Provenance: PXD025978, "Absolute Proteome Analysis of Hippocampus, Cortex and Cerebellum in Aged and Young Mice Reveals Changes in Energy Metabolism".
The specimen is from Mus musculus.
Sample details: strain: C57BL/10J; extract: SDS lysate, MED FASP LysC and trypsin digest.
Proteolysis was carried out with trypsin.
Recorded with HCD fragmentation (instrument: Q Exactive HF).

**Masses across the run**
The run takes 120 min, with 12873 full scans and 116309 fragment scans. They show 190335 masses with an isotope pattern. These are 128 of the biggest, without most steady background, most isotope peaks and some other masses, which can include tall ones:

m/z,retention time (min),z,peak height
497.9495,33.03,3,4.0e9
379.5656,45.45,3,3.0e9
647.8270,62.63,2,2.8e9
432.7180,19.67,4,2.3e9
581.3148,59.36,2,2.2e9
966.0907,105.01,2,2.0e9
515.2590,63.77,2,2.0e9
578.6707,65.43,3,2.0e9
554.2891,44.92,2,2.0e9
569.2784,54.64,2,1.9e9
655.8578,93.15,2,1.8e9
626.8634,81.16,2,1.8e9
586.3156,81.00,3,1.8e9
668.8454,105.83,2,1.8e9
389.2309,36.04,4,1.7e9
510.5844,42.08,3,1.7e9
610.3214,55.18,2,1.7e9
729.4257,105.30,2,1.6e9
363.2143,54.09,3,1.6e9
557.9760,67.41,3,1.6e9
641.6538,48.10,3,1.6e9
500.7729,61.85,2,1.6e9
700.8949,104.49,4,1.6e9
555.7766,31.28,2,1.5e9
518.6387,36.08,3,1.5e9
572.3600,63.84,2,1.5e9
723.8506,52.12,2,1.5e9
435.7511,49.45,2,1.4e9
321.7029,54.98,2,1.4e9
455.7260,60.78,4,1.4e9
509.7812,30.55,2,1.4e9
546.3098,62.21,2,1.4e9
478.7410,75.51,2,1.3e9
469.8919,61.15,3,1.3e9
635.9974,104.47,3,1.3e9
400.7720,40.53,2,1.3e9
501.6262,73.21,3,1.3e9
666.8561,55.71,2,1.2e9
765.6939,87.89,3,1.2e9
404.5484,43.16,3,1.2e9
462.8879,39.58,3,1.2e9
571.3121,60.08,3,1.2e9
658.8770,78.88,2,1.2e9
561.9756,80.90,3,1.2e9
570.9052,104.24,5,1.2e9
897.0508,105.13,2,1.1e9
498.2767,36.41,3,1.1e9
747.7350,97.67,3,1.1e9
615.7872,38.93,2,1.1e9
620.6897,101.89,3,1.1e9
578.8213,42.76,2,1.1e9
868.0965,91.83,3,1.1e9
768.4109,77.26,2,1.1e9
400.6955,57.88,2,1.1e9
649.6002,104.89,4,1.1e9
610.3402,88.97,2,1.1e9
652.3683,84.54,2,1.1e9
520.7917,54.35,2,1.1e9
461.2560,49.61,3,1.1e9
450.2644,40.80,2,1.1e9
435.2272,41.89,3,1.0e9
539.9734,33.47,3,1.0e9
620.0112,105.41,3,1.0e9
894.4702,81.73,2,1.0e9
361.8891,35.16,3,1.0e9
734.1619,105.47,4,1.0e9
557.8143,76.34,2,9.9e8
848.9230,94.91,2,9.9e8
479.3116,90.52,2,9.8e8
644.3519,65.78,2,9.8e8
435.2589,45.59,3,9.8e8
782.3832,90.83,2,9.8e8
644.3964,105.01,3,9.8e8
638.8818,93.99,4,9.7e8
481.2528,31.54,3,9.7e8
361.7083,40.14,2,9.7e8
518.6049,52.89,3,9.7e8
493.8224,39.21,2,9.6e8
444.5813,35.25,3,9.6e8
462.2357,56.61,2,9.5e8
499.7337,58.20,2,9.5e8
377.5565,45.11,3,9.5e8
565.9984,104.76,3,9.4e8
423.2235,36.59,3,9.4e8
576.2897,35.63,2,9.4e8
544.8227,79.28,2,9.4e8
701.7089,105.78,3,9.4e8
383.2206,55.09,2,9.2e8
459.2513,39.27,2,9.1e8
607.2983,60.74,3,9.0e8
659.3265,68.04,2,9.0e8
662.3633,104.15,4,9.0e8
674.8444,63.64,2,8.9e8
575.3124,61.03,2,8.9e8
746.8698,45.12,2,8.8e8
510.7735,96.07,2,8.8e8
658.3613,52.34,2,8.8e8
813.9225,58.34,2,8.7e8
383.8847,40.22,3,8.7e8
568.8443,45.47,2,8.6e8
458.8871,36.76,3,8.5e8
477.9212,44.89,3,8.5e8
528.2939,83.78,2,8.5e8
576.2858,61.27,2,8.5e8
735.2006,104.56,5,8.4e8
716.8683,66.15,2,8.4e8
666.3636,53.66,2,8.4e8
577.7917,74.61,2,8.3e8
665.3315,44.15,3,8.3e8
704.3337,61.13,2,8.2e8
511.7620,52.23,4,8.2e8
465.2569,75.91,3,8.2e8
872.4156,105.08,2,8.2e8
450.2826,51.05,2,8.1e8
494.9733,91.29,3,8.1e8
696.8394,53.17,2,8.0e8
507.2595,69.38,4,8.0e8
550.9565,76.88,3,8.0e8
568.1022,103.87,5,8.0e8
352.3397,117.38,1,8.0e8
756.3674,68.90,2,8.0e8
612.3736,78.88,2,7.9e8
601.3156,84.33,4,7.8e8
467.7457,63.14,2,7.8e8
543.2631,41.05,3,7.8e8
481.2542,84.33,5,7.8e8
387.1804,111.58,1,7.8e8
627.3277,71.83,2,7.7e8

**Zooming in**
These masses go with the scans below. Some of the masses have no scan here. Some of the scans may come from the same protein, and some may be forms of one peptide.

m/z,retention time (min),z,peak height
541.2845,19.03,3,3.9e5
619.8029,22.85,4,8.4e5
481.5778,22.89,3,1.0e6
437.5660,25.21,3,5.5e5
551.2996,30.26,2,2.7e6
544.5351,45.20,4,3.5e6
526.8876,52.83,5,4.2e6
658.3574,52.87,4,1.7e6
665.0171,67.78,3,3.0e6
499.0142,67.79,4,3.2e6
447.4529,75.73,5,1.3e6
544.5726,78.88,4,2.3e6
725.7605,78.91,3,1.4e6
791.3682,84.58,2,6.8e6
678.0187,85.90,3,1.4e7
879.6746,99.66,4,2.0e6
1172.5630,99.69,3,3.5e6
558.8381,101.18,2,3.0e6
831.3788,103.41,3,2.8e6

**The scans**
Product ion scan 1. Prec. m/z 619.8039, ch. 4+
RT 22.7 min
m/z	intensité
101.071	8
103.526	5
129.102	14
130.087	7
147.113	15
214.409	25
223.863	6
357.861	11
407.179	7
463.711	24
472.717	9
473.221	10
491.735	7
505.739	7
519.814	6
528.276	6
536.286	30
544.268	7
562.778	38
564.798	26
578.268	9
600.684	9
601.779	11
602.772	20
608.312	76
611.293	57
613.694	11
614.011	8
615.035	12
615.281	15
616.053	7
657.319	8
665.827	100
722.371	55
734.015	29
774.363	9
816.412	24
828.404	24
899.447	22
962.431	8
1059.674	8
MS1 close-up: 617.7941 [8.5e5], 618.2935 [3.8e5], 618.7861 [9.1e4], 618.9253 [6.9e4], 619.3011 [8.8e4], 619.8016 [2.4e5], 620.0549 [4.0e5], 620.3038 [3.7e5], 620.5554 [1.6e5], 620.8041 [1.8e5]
Peak assignments: none
Putative peptide: unassigned

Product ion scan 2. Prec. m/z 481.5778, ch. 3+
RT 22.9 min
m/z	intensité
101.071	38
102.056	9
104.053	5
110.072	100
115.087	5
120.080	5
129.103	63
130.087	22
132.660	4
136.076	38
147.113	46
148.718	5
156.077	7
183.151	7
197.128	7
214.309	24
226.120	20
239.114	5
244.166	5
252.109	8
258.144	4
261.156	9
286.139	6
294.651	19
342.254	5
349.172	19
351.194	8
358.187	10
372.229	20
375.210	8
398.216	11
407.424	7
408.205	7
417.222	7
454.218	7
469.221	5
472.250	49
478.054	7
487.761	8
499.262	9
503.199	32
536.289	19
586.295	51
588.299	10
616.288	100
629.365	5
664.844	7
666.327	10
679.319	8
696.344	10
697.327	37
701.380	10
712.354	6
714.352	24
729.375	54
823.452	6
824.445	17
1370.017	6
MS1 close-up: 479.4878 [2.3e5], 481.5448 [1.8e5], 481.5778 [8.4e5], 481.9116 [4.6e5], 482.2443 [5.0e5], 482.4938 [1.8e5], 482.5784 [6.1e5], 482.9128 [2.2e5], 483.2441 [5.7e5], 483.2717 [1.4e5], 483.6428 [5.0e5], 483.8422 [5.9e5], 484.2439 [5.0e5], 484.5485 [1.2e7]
Peak assignments:
101.071,imm. Q
102.056,imm. E
110.072,imm. H
129.103,y(1)-H2O
130.087,y(1)-NH3
147.113,y(1)
239.114,internal TH
252.109,b(4)(2+)
261.156,y(2)
398.216,y(3)
499.262,y(4)
503.199,b(4)
586.295,y(5)
616.288,b(5)
664.844,y(11)(2+)
696.344,y(6)-H2O
697.327,y(6)-NH3
701.380,a(6)
714.352,y(6)
729.375,b(6)
Putative peptide: NCRELLQSTHNK - 99%

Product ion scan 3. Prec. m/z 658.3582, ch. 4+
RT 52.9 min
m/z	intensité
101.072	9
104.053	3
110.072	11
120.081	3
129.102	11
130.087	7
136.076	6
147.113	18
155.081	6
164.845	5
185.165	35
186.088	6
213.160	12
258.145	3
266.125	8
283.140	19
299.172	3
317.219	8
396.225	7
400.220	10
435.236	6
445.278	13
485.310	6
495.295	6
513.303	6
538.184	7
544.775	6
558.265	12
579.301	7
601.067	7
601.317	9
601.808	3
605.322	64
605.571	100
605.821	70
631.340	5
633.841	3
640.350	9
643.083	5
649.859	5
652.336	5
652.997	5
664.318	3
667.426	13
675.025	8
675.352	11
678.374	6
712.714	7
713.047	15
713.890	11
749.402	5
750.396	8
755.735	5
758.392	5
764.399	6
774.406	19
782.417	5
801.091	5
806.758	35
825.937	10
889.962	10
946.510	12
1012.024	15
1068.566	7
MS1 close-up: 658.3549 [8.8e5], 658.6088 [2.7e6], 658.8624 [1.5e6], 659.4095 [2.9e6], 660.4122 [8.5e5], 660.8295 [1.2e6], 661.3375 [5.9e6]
Peak assignments:
101.072,imm. Q
104.053,imm. M
110.072,imm. H
129.102,y(1)-H2O
130.087,y(1)-NH3
147.113,y(1)
185.165,a(2)
213.160,b(2)
258.145,y(2)-H2O
283.140,internal PGQ
299.172,internal GQI
396.225,internal LPGQ
435.236,y(8)-H2O(2+)
495.295,b(5)
605.322,y(22)(4+)
605.571,y(22)(4+)+i
605.821,y(22)(4+)+2i
631.340,y(17)(3+)
640.350,internal PGQIML
675.025,y(18)(3+)
678.374,y(12)(2+)
712.714,y(19)(3+)
713.047,y(19)(3+)+i
713.890,y(13)(2+)
774.406,y(21)(3+)
782.417,y(14)(2+)
806.758,y(22)(3+)
825.937,y(15)(2+)
889.962,y(16)(2+)
946.510,y(17)(2+)
1012.024,y(18)(2+)
1068.566,y(19)(2+)
Putative peptide: VLPGQIMLQSHASQRPSKPEVAEK - 90%

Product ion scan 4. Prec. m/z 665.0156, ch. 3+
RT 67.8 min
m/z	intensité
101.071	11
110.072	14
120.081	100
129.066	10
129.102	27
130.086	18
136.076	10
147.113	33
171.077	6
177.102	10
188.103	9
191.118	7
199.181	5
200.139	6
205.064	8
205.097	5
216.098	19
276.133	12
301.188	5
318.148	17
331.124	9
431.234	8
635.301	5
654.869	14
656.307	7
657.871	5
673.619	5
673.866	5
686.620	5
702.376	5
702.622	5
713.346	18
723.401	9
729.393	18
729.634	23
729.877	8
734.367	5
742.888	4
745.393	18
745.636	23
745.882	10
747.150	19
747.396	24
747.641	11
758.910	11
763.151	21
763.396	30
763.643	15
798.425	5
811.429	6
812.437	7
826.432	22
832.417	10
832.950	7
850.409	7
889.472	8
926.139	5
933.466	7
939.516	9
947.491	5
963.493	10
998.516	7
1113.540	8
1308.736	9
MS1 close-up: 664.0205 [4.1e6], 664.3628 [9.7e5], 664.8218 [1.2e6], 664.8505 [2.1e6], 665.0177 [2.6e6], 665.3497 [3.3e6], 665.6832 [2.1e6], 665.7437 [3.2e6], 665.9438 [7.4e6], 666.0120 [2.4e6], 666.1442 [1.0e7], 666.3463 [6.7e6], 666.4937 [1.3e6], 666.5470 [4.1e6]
Peak assignments:
110.072,imm. H
120.081,imm. F
129.102,y(1)-H2O
130.086,y(1)-NH3
136.076,imm. Y
147.113,y(1)
188.103,a(2)
216.098,b(2)
654.869,y(11)(2+)
723.401,y(12)(2+)
758.910,y(13)(2+)
889.472,y(15)(2+)
1308.736,y(11)
Putative peptide: NTNFAHPAVRYLLYGEK - 90%

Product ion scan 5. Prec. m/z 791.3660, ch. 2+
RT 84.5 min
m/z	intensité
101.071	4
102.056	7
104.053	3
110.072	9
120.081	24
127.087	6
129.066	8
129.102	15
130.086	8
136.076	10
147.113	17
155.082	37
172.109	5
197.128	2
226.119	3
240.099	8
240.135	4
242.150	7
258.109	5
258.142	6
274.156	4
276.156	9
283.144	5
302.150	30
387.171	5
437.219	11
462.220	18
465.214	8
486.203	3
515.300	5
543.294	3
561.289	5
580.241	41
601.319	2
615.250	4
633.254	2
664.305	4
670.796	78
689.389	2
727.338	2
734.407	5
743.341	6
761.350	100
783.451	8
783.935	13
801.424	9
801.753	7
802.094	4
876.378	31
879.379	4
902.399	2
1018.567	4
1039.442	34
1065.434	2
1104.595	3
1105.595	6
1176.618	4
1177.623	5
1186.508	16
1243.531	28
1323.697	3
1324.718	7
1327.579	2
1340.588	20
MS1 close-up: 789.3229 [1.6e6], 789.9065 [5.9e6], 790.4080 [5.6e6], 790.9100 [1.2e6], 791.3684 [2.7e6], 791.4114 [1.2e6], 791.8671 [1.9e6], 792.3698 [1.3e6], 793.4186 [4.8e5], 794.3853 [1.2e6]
Peak assignments:
101.071,a(2)
102.056,imm. E
120.081,imm. F
127.087,internal PG-CO
129.066,b(2)
129.102,y(1)-H2O
130.086,y(1)-NH3
136.076,imm. Y
147.113,y(1)
155.082,internal PG
242.150,b(3)
258.142,y(2)-H2O
276.156,y(2)
302.150,internal PGF
462.220,y(4)
465.214,internal PGFY
486.203,internal PCVGE
515.300,a(6)
543.294,b(6)
561.289,y(5)
580.241,internal PGFYD
615.250,internal PCVGEE
670.796,y(12)(2+)
727.338,y(13)(2+)
743.341,y(7)-H2O
761.350,y(7)
876.378,y(8)
1039.442,y(9)
1186.508,y(10)
1243.531,y(11)
1340.588,y(12)
Putative peptide: AGLPGFYDPCVGEEK - 99%

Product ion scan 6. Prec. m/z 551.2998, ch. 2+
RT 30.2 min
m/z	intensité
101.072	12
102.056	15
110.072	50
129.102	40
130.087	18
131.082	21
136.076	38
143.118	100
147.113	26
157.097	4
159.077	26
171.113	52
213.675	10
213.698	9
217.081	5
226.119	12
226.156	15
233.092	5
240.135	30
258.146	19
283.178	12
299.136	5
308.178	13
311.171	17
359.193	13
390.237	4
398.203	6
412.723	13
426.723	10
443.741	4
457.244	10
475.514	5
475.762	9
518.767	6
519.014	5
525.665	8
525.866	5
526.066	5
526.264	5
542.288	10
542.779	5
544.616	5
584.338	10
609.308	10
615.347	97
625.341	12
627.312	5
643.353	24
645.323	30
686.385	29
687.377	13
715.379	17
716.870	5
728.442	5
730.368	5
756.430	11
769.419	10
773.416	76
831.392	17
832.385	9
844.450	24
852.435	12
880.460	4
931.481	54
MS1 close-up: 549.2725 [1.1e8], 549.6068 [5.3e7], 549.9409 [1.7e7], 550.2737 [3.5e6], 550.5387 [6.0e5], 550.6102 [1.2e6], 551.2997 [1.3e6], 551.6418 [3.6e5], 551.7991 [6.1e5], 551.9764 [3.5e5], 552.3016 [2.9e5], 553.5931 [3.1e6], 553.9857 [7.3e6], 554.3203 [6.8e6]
Peak assignments:
101.072,imm. Q
129.102,y(1)-H2O
130.087,y(1)-NH3
131.082,internal SA-CO
143.118,a(2)
147.113,y(1)
159.077,internal SA
171.113,b(2)
226.119,internal PQ
240.135,b(3)-H2O
258.146,b(3)
308.178,y(6)(2+)
311.171,b(4)-H2O
359.193,internal LSAS
390.237,y(4)
398.203,b(5)-H2O
457.244,y(10)-H2O(2+)
542.288,precursor-H2O(2+)
542.779,precursor-NH3(2+)
615.347,y(6)
686.385,y(7)
773.416,y(8)
844.450,y(9)
931.481,y(10)
Putative peptide: GLSASAPQTAAK - 99%

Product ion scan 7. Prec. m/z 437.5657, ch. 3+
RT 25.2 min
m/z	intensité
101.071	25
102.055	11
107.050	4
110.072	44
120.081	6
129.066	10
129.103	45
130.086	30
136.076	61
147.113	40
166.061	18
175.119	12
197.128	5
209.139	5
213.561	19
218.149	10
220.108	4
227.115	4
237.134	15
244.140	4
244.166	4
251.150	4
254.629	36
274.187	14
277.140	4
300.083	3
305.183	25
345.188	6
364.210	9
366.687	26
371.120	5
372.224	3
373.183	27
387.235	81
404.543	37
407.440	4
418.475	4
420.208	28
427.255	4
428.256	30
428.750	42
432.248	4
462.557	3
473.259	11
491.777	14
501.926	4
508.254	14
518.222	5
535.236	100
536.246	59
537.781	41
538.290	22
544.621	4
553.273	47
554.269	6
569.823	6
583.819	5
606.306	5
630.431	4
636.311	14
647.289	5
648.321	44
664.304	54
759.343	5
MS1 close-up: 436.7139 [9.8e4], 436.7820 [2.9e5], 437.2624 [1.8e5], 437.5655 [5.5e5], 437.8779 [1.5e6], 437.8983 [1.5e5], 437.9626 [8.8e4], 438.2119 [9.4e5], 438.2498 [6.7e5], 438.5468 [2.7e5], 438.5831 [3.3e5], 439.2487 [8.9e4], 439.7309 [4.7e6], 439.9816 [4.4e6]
Peak assignments:
102.055,imm. E
110.072,imm. H
175.119,y(1)
209.139,a(2)
237.134,b(2)
274.187,y(2)
387.235,y(6)(2+)
404.543,y(10)(3+)
473.259,y(8)(2+)
537.781,y(9)(2+)
606.306,y(10)(2+)
Putative peptide: VHEGDLRTEVR - 99%

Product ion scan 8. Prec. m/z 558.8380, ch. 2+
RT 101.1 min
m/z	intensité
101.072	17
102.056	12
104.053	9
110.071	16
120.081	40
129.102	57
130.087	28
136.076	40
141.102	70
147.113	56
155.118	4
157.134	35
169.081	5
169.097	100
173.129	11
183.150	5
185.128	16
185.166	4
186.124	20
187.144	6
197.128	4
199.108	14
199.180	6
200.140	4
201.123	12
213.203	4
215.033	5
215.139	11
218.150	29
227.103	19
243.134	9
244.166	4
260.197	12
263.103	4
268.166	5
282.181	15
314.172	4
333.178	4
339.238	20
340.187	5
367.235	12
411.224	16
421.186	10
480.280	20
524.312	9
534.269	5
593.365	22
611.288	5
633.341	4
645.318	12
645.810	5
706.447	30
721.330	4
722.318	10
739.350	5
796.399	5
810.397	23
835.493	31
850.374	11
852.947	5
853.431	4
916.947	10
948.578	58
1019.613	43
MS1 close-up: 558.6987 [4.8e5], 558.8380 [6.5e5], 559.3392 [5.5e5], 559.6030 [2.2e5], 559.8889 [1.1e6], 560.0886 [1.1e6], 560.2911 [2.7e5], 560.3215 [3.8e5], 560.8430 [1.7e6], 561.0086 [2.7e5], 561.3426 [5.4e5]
Peak assignments:
102.056,imm. E
129.102,y(1)-H2O
130.087,y(1)-NH3
136.076,imm. Y
141.102,a(2)
147.113,y(1)
157.134,internal AL-CO
169.097,b(2)
185.128,internal AL
215.139,internal LE-CO
243.134,internal LE
260.197,y(2)
282.181,b(3)
314.172,internal ALE
411.224,b(4)
480.280,y(4)
524.312,b(5)
593.365,y(5)
706.447,y(6)
835.493,y(7)
948.578,y(8)
1019.613,y(9)
Putative peptide: PALELLGYLK - 99%

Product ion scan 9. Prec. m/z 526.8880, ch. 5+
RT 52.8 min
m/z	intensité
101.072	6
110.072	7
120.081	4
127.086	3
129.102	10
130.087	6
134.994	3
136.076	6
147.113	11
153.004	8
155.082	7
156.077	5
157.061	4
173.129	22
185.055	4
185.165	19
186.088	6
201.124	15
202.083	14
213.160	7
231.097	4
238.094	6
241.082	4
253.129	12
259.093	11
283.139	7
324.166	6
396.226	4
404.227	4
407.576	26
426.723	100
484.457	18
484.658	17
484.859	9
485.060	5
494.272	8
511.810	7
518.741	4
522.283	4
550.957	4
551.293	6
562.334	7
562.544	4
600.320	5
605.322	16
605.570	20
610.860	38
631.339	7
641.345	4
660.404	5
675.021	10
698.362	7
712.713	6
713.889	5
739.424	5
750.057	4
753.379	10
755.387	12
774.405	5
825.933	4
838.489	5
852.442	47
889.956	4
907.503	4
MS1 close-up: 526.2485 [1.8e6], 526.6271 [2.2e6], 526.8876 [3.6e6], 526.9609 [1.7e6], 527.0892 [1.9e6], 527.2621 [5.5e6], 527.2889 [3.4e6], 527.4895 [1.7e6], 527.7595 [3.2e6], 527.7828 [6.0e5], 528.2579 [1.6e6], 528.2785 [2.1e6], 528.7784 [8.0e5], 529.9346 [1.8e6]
Same neutral mass as scan 3, in a different charge state and at about the same time. Shared peaks include scan 3's y(1), y(13)(2+), y(15)(2+), y(16)(2+), y(17)(3+), y(18)(3+), y(19)(3+) and y(21)(3+).
Peak assignments:
101.072,imm. Q
110.072,imm. H
129.102,y(1)-H2O
130.087,y(1)-NH3
147.113,y(1)
185.165,a(2)
213.160,b(2)
484.457,y(22)(5+)
484.658,y(22)(5+)+i
484.859,y(22)(5+)+2i
485.060,y(22)(5+)+3i
550.957,y(15)(3+)
551.293,y(15)(3+)+i
631.339,y(17)(3+)
675.021,y(18)(3+)
712.713,y(19)(3+)
713.889,y(13)(2+)
739.424,b(7)
774.405,y(21)(3+)
825.933,y(15)(2+)
889.956,y(16)(2+)
Putative peptide: VLPGQIMLQSHASQRPSKPEVAEK - 90%

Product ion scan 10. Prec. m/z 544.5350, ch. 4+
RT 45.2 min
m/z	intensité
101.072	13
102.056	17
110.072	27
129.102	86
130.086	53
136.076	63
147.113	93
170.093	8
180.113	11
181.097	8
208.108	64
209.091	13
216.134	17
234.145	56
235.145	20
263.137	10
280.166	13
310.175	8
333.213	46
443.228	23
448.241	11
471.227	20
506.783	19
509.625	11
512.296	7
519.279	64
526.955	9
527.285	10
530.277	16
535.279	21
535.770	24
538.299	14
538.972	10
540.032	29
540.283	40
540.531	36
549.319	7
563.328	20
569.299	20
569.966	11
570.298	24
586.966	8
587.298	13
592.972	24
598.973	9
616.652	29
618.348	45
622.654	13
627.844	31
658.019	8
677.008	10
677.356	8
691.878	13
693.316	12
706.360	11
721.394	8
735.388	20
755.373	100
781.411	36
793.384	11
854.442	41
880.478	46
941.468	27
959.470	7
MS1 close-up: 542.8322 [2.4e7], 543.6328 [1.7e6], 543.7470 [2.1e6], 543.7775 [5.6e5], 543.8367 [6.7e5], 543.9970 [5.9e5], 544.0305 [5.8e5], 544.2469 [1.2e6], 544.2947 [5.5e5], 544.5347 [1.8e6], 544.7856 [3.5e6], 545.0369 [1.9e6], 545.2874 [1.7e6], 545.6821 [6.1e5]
Peak assignments:
101.072,imm. Q
102.056,imm. E
110.072,imm. H
129.102,y(1)-H2O
130.086,y(1)-NH3
136.076,imm. Y
147.113,y(1)
310.175,y(2)
506.783,b(9)(2+)
538.299,b(4)-NH3
540.032,precursor-H2O(4+)
540.283,precursor-NH3(4+)
540.531,precursor-NH3(4+)+i
563.328,b(10)(2+)
569.299,y(5)
569.966,b(15)(3+)
592.972,y(16)(3+)
598.973,b(16)(3+)
622.654,b(17)(3+)
627.844,b(11)(2+)
677.008,b(18)(3+)
691.878,b(12)(2+)
706.360,y(6)
735.388,b(13)(2+)
793.384,y(7)
854.442,b(15)(2+)
Putative peptide: RELRSELAGIEQSHTSAYK - 99%

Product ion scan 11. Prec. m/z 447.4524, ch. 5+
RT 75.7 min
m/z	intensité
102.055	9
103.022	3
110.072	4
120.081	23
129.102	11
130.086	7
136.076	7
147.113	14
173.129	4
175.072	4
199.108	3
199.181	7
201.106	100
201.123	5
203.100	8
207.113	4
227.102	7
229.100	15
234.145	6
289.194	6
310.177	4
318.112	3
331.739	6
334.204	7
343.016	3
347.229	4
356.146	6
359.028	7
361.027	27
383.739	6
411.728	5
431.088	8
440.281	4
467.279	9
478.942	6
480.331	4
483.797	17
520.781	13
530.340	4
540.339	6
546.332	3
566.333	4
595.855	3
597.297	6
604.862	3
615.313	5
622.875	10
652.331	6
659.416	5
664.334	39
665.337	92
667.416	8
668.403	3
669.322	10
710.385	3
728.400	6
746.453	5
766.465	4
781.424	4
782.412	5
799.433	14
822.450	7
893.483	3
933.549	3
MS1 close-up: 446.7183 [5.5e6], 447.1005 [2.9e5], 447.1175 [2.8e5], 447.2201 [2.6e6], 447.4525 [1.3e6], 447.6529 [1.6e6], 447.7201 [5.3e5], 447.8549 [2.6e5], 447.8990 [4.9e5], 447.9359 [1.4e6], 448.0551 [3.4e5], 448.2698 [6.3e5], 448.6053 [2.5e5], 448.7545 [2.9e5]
Peak assignments:
102.055,a(1)
110.072,imm. H
129.102,y(1)-H2O
130.086,y(1)-NH3
147.113,y(1)
334.204,y(5)(2+)
356.146,internal PEE
383.739,y(6)(2+)
440.281,y(7)(2+)
478.942,y(12)(3+)
483.797,y(8)(2+)
530.340,y(4)
540.339,y(9)(2+)
595.855,y(10)-H2O(2+)
597.297,b(5)-H2O
604.862,y(10)(2+)
615.313,b(5)
710.385,b(6)-H2O
728.400,b(6)
766.465,y(6)
781.424,b(7)-H2O
782.412,b(7)-NH3
799.433,b(7)
Putative peptide: EDRTLIAPEELSLVHNLRK - 99%

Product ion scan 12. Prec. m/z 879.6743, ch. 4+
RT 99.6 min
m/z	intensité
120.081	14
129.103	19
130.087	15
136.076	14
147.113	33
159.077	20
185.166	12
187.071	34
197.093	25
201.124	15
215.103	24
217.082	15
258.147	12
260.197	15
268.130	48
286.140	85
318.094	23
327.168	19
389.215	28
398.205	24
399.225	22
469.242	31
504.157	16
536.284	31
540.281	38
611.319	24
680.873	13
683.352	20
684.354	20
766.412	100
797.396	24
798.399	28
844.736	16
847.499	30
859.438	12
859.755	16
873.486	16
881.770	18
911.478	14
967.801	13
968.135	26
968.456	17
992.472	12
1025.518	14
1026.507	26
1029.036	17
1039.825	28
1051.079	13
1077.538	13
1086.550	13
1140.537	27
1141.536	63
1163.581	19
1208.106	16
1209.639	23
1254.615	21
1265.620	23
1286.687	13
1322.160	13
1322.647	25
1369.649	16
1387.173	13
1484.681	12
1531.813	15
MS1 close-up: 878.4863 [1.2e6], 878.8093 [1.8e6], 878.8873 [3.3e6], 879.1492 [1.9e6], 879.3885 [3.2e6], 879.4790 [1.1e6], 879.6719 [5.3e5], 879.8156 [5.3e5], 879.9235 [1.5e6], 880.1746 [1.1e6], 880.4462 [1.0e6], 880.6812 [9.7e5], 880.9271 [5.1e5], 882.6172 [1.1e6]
Peak assignments:
129.103,y(1)-H2O
130.087,y(1)-NH3
136.076,imm. Y
147.113,y(1)
197.093,b(2)-H2O
215.103,b(2)
258.147,a(3)
260.197,y(2)
268.130,b(3)-H2O
286.140,b(3)
399.225,b(4)
881.770,y(22)(3+)
967.801,y(24)(3+)
968.135,y(24)(3+)+i
968.456,b(9)-H2O
1029.036,y(17)(2+)
1039.825,y(26)(3+)
1077.538,y(18)-H2O(2+)
1086.550,y(18)(2+)
1208.106,y(20)(2+)
1265.620,y(21)(2+)
1286.687,y(11)-NH3
1322.160,y(22)(2+)
Putative peptide: [Acetyl]-ATALSEEELDNEDYYSLLNVRREASSEELK - 90%
Apparently also in the isolation window: DASDDLDDLNFFNQK (2+), giving b(2) 187.071, y(3) 389.215, b(5) 504.157, y(4) 536.284, y(5) 683.352, y(6) 797.396, y(9) 1140.537

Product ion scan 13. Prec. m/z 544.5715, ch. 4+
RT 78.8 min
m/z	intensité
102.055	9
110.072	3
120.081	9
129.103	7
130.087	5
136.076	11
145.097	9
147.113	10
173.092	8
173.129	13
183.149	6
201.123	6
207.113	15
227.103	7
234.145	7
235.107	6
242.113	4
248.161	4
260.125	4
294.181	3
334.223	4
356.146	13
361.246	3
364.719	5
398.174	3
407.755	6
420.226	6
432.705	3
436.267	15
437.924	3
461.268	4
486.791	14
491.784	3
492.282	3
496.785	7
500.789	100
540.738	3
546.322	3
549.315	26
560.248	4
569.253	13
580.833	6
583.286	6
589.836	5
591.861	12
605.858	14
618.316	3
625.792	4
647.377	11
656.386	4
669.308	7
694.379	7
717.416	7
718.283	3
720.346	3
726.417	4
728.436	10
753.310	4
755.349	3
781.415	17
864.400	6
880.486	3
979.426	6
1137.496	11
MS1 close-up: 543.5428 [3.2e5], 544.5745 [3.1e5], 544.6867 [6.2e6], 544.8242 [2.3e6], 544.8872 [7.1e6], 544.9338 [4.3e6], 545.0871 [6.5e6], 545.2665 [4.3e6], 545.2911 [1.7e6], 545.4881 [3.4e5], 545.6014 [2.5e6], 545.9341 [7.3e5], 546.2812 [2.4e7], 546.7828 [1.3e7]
Peak assignments:
110.072,imm. H
129.103,y(1)-H2O
130.087,y(1)-NH3
147.113,y(1)
173.129,a(2)
201.123,b(2)
364.719,y(7)(2+)
461.268,b(9)(2+)
496.785,b(10)(2+)
546.322,b(11)(2+)
580.833,b(12)-H2O(2+)
589.836,b(12)(2+)
728.436,y(7)
Putative peptide: ISRHSVLGAAVSIGVPQGVSLK - 90%
Apparently also in the isolation window: SFYPEEVSSM[Oxidation]VLTK (3+), giving b(2) 235.107, y(2) 248.161, y(3) 361.246, b(3) 398.174, y(6) 694.379, b(6) 753.310, y(7) 781.415, y(8) 880.486

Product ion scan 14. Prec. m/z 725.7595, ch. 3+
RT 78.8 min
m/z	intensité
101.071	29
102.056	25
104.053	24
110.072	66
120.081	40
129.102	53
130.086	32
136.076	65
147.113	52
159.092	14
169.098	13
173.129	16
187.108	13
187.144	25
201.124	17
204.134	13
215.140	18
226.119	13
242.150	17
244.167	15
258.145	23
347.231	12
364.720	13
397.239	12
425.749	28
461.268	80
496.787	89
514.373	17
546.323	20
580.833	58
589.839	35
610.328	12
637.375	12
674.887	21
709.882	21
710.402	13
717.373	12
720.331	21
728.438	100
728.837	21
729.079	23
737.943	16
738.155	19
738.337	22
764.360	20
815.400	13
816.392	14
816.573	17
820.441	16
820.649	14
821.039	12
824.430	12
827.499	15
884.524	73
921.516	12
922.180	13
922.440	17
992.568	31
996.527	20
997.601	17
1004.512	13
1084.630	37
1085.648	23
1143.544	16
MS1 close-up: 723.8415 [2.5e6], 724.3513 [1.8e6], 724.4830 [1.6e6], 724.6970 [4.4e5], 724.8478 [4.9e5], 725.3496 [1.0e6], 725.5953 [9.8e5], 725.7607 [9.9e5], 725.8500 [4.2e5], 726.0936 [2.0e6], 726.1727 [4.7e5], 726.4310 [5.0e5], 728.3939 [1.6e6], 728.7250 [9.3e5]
The same neutral mass as scan 13, at another charge and at about the same time. Shared peaks include scan 13's b(2), b(9)(2+), b(10)(2+), b(11)(2+), b(12)(2+), y(1), y(7) and y(7)(2+).
Peak assignments:
101.071,imm. Q
110.072,imm. H
129.102,y(1)-H2O
130.086,y(1)-NH3
147.113,y(1)
169.098,internal SV-H2O
173.129,a(2)
187.108,internal SV
201.124,b(2)
215.140,y(4)-NH3(2+)
226.119,internal PQ
242.150,internal LGA
258.145,internal AVS
347.231,y(3)
364.720,y(7)(2+)
397.239,b(7)(2+)
425.749,b(8)(2+)
461.268,b(9)(2+)
496.787,b(10)(2+)
546.323,b(11)(2+)
580.833,b(12)-H2O(2+)
589.839,b(12)(2+)
637.375,b(13)-H2O(2+)
674.887,b(14)(2+)
728.438,y(7)
827.499,y(8)
884.524,y(9)
921.516,b(9)
992.568,b(10)
997.601,y(10)
1084.630,y(11)
Putative peptide: ISRHSVLGAAVSIGVPQGVSLK - 99%

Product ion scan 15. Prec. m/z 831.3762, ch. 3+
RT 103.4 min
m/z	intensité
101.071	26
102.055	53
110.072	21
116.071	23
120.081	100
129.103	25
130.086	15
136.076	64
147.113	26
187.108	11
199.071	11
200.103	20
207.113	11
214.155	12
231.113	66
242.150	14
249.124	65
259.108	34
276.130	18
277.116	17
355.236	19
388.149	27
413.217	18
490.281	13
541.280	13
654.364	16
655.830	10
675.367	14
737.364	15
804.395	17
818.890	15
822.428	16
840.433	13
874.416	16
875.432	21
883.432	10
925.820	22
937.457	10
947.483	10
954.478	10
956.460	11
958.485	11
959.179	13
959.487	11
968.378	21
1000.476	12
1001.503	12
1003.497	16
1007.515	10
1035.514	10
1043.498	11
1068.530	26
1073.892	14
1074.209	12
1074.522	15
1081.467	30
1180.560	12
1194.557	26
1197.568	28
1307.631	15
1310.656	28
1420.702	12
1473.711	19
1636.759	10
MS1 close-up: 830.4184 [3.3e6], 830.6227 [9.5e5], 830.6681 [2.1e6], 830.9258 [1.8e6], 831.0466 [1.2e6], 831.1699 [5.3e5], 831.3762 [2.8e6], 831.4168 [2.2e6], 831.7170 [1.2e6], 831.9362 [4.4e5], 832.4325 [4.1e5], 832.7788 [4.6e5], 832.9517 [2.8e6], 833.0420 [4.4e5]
Peak assignments:
101.071,imm. Q
102.055,a(1)
110.072,imm. H
120.081,imm. F
129.103,y(1)-H2O
130.086,y(1)-NH3
136.076,imm. Y
147.113,y(1)
207.113,y(3)(2+)
214.155,internal LQ-CO
242.150,internal LQ
249.124,a(2)
259.108,b(2)-H2O
277.116,b(2)
388.149,b(3)-H2O
413.217,y(3)
541.280,y(4)
654.364,y(5)
655.830,y(10)(2+)
737.364,y(11)(2+)
818.890,y(12)(2+)
822.428,y(6)-H2O
840.433,y(6)
874.416,y(13)-NH3(2+)
937.457,y(7)-NH3
954.478,y(7)
956.460,y(14)(2+)
1043.498,y(16)(2+)
1068.530,y(8)
1180.560,y(9)-NH3
1197.568,y(9)
1310.656,y(10)
1473.711,y(11)
1636.759,y(12)
Putative peptide: EFESSFQYYLENNWLQHEK via the M+1 peak - 85% or anything else - 15%

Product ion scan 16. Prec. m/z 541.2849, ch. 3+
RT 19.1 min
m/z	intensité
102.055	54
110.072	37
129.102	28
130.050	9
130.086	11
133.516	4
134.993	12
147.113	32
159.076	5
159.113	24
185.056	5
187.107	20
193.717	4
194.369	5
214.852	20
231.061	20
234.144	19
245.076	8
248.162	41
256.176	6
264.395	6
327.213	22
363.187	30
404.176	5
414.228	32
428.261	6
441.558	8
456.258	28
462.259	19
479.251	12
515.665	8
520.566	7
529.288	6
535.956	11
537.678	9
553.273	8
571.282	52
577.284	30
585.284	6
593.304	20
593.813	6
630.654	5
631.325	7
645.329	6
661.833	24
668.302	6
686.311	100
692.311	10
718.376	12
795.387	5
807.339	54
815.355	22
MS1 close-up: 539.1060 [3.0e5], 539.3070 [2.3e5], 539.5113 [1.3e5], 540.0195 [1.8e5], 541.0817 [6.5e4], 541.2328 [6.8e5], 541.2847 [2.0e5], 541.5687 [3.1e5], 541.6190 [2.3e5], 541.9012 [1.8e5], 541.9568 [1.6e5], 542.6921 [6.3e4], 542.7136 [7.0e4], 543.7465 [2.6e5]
Peak assignments:
110.072,imm. H
129.102,y(1)-H2O
130.086,y(1)-NH3
147.113,y(1)
159.113,a(2)
187.107,b(2)
234.144,y(2)
414.228,y(7)(2+)
441.558,y(12)(3+)
479.251,y(13)(3+)
593.304,y(11)(2+)
645.329,b(12)(2+)
661.833,y(12)(2+)
718.376,y(13)(2+)
795.387,b(8)
Putative peptide: SVLHGVSDSRNHVSK - 95%
Apparently also in the isolation window: RVAEDDEDDDVDTK (3+), giving y(2) 248.162, b(2) 256.176, b(3) 327.213, y(3) 363.187, b(4) 456.258, y(4) 462.259, b(5) 571.282, y(5) 577.284, b(6) 686.311, y(6) 692.311, y(7) 807.339, b(7) 815.355

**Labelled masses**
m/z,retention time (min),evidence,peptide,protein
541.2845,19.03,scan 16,SVLHGVSDSRNHVSK,Btbd8
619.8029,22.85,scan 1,unknown,-
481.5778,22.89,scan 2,NCRELLQSTHNK,Dap3
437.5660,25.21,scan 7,VHEGDLRTEVR,Btbd8
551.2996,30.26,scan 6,GLSASAPQTAAK,Btbd8
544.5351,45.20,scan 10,RELRSELAGIEQSHTSAYK,Btbd8
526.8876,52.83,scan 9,VLPGQIMLQSHASQRPSKPEVAEK,Btbd8
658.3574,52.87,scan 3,VLPGQIMLQSHASQRPSKPEVAEK,Btbd8
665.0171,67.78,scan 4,NTNFAHPAVRYLLYGEK,Dap3
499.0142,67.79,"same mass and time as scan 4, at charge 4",NTNFAHPAVRYLLYGEK,Dap3
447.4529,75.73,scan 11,EDRTLIAPEELSLVHNLRK,Dap3
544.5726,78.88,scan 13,ISRHSVLGAAVSIGVPQGVSLK,Dnajc11
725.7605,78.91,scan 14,ISRHSVLGAAVSIGVPQGVSLK,Dnajc11
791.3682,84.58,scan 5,AGLPGFYDPCVGEEK,Dnajc11
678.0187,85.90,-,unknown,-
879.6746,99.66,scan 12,[Acetyl]-ATALSEEELDNEDYYSLLNVRREASSEELK,Dnajc11
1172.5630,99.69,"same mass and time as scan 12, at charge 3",[Acetyl]-ATALSEEELDNEDYYSLLNVRREASSEELK,Dnajc11
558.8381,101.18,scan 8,PALELLGYLK,Dap3
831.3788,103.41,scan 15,EFESSFQYYLENNWLQHEK via the M+1 peak,Dap3

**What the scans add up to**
- Scans 2, 4, 8, 11 and 15: 5 peptides of Small ribosomal subunit protein mS29 (Dap3, Q9ER88). These scans cover residues 97-123, 157-168, 270-288 and 345-363 of its 391 residues.
- Scans 3, 6, 7, 9, 10 and 16: 5 peptides of BTB/POZ domain-containing protein 8 (Btbd8, D3YUB6). These scans cover residues 809-820, 925-963, 1019-1037 and 1272-1282 of its 1751 residues.
- Scans 5, 12, 13 and 14: 3 peptides of DnaJ homolog subfamily C member 11 (Dnajc11, Q5U458). These scans cover residues 2-31, 343-364 and 509-523 of its 559 residues.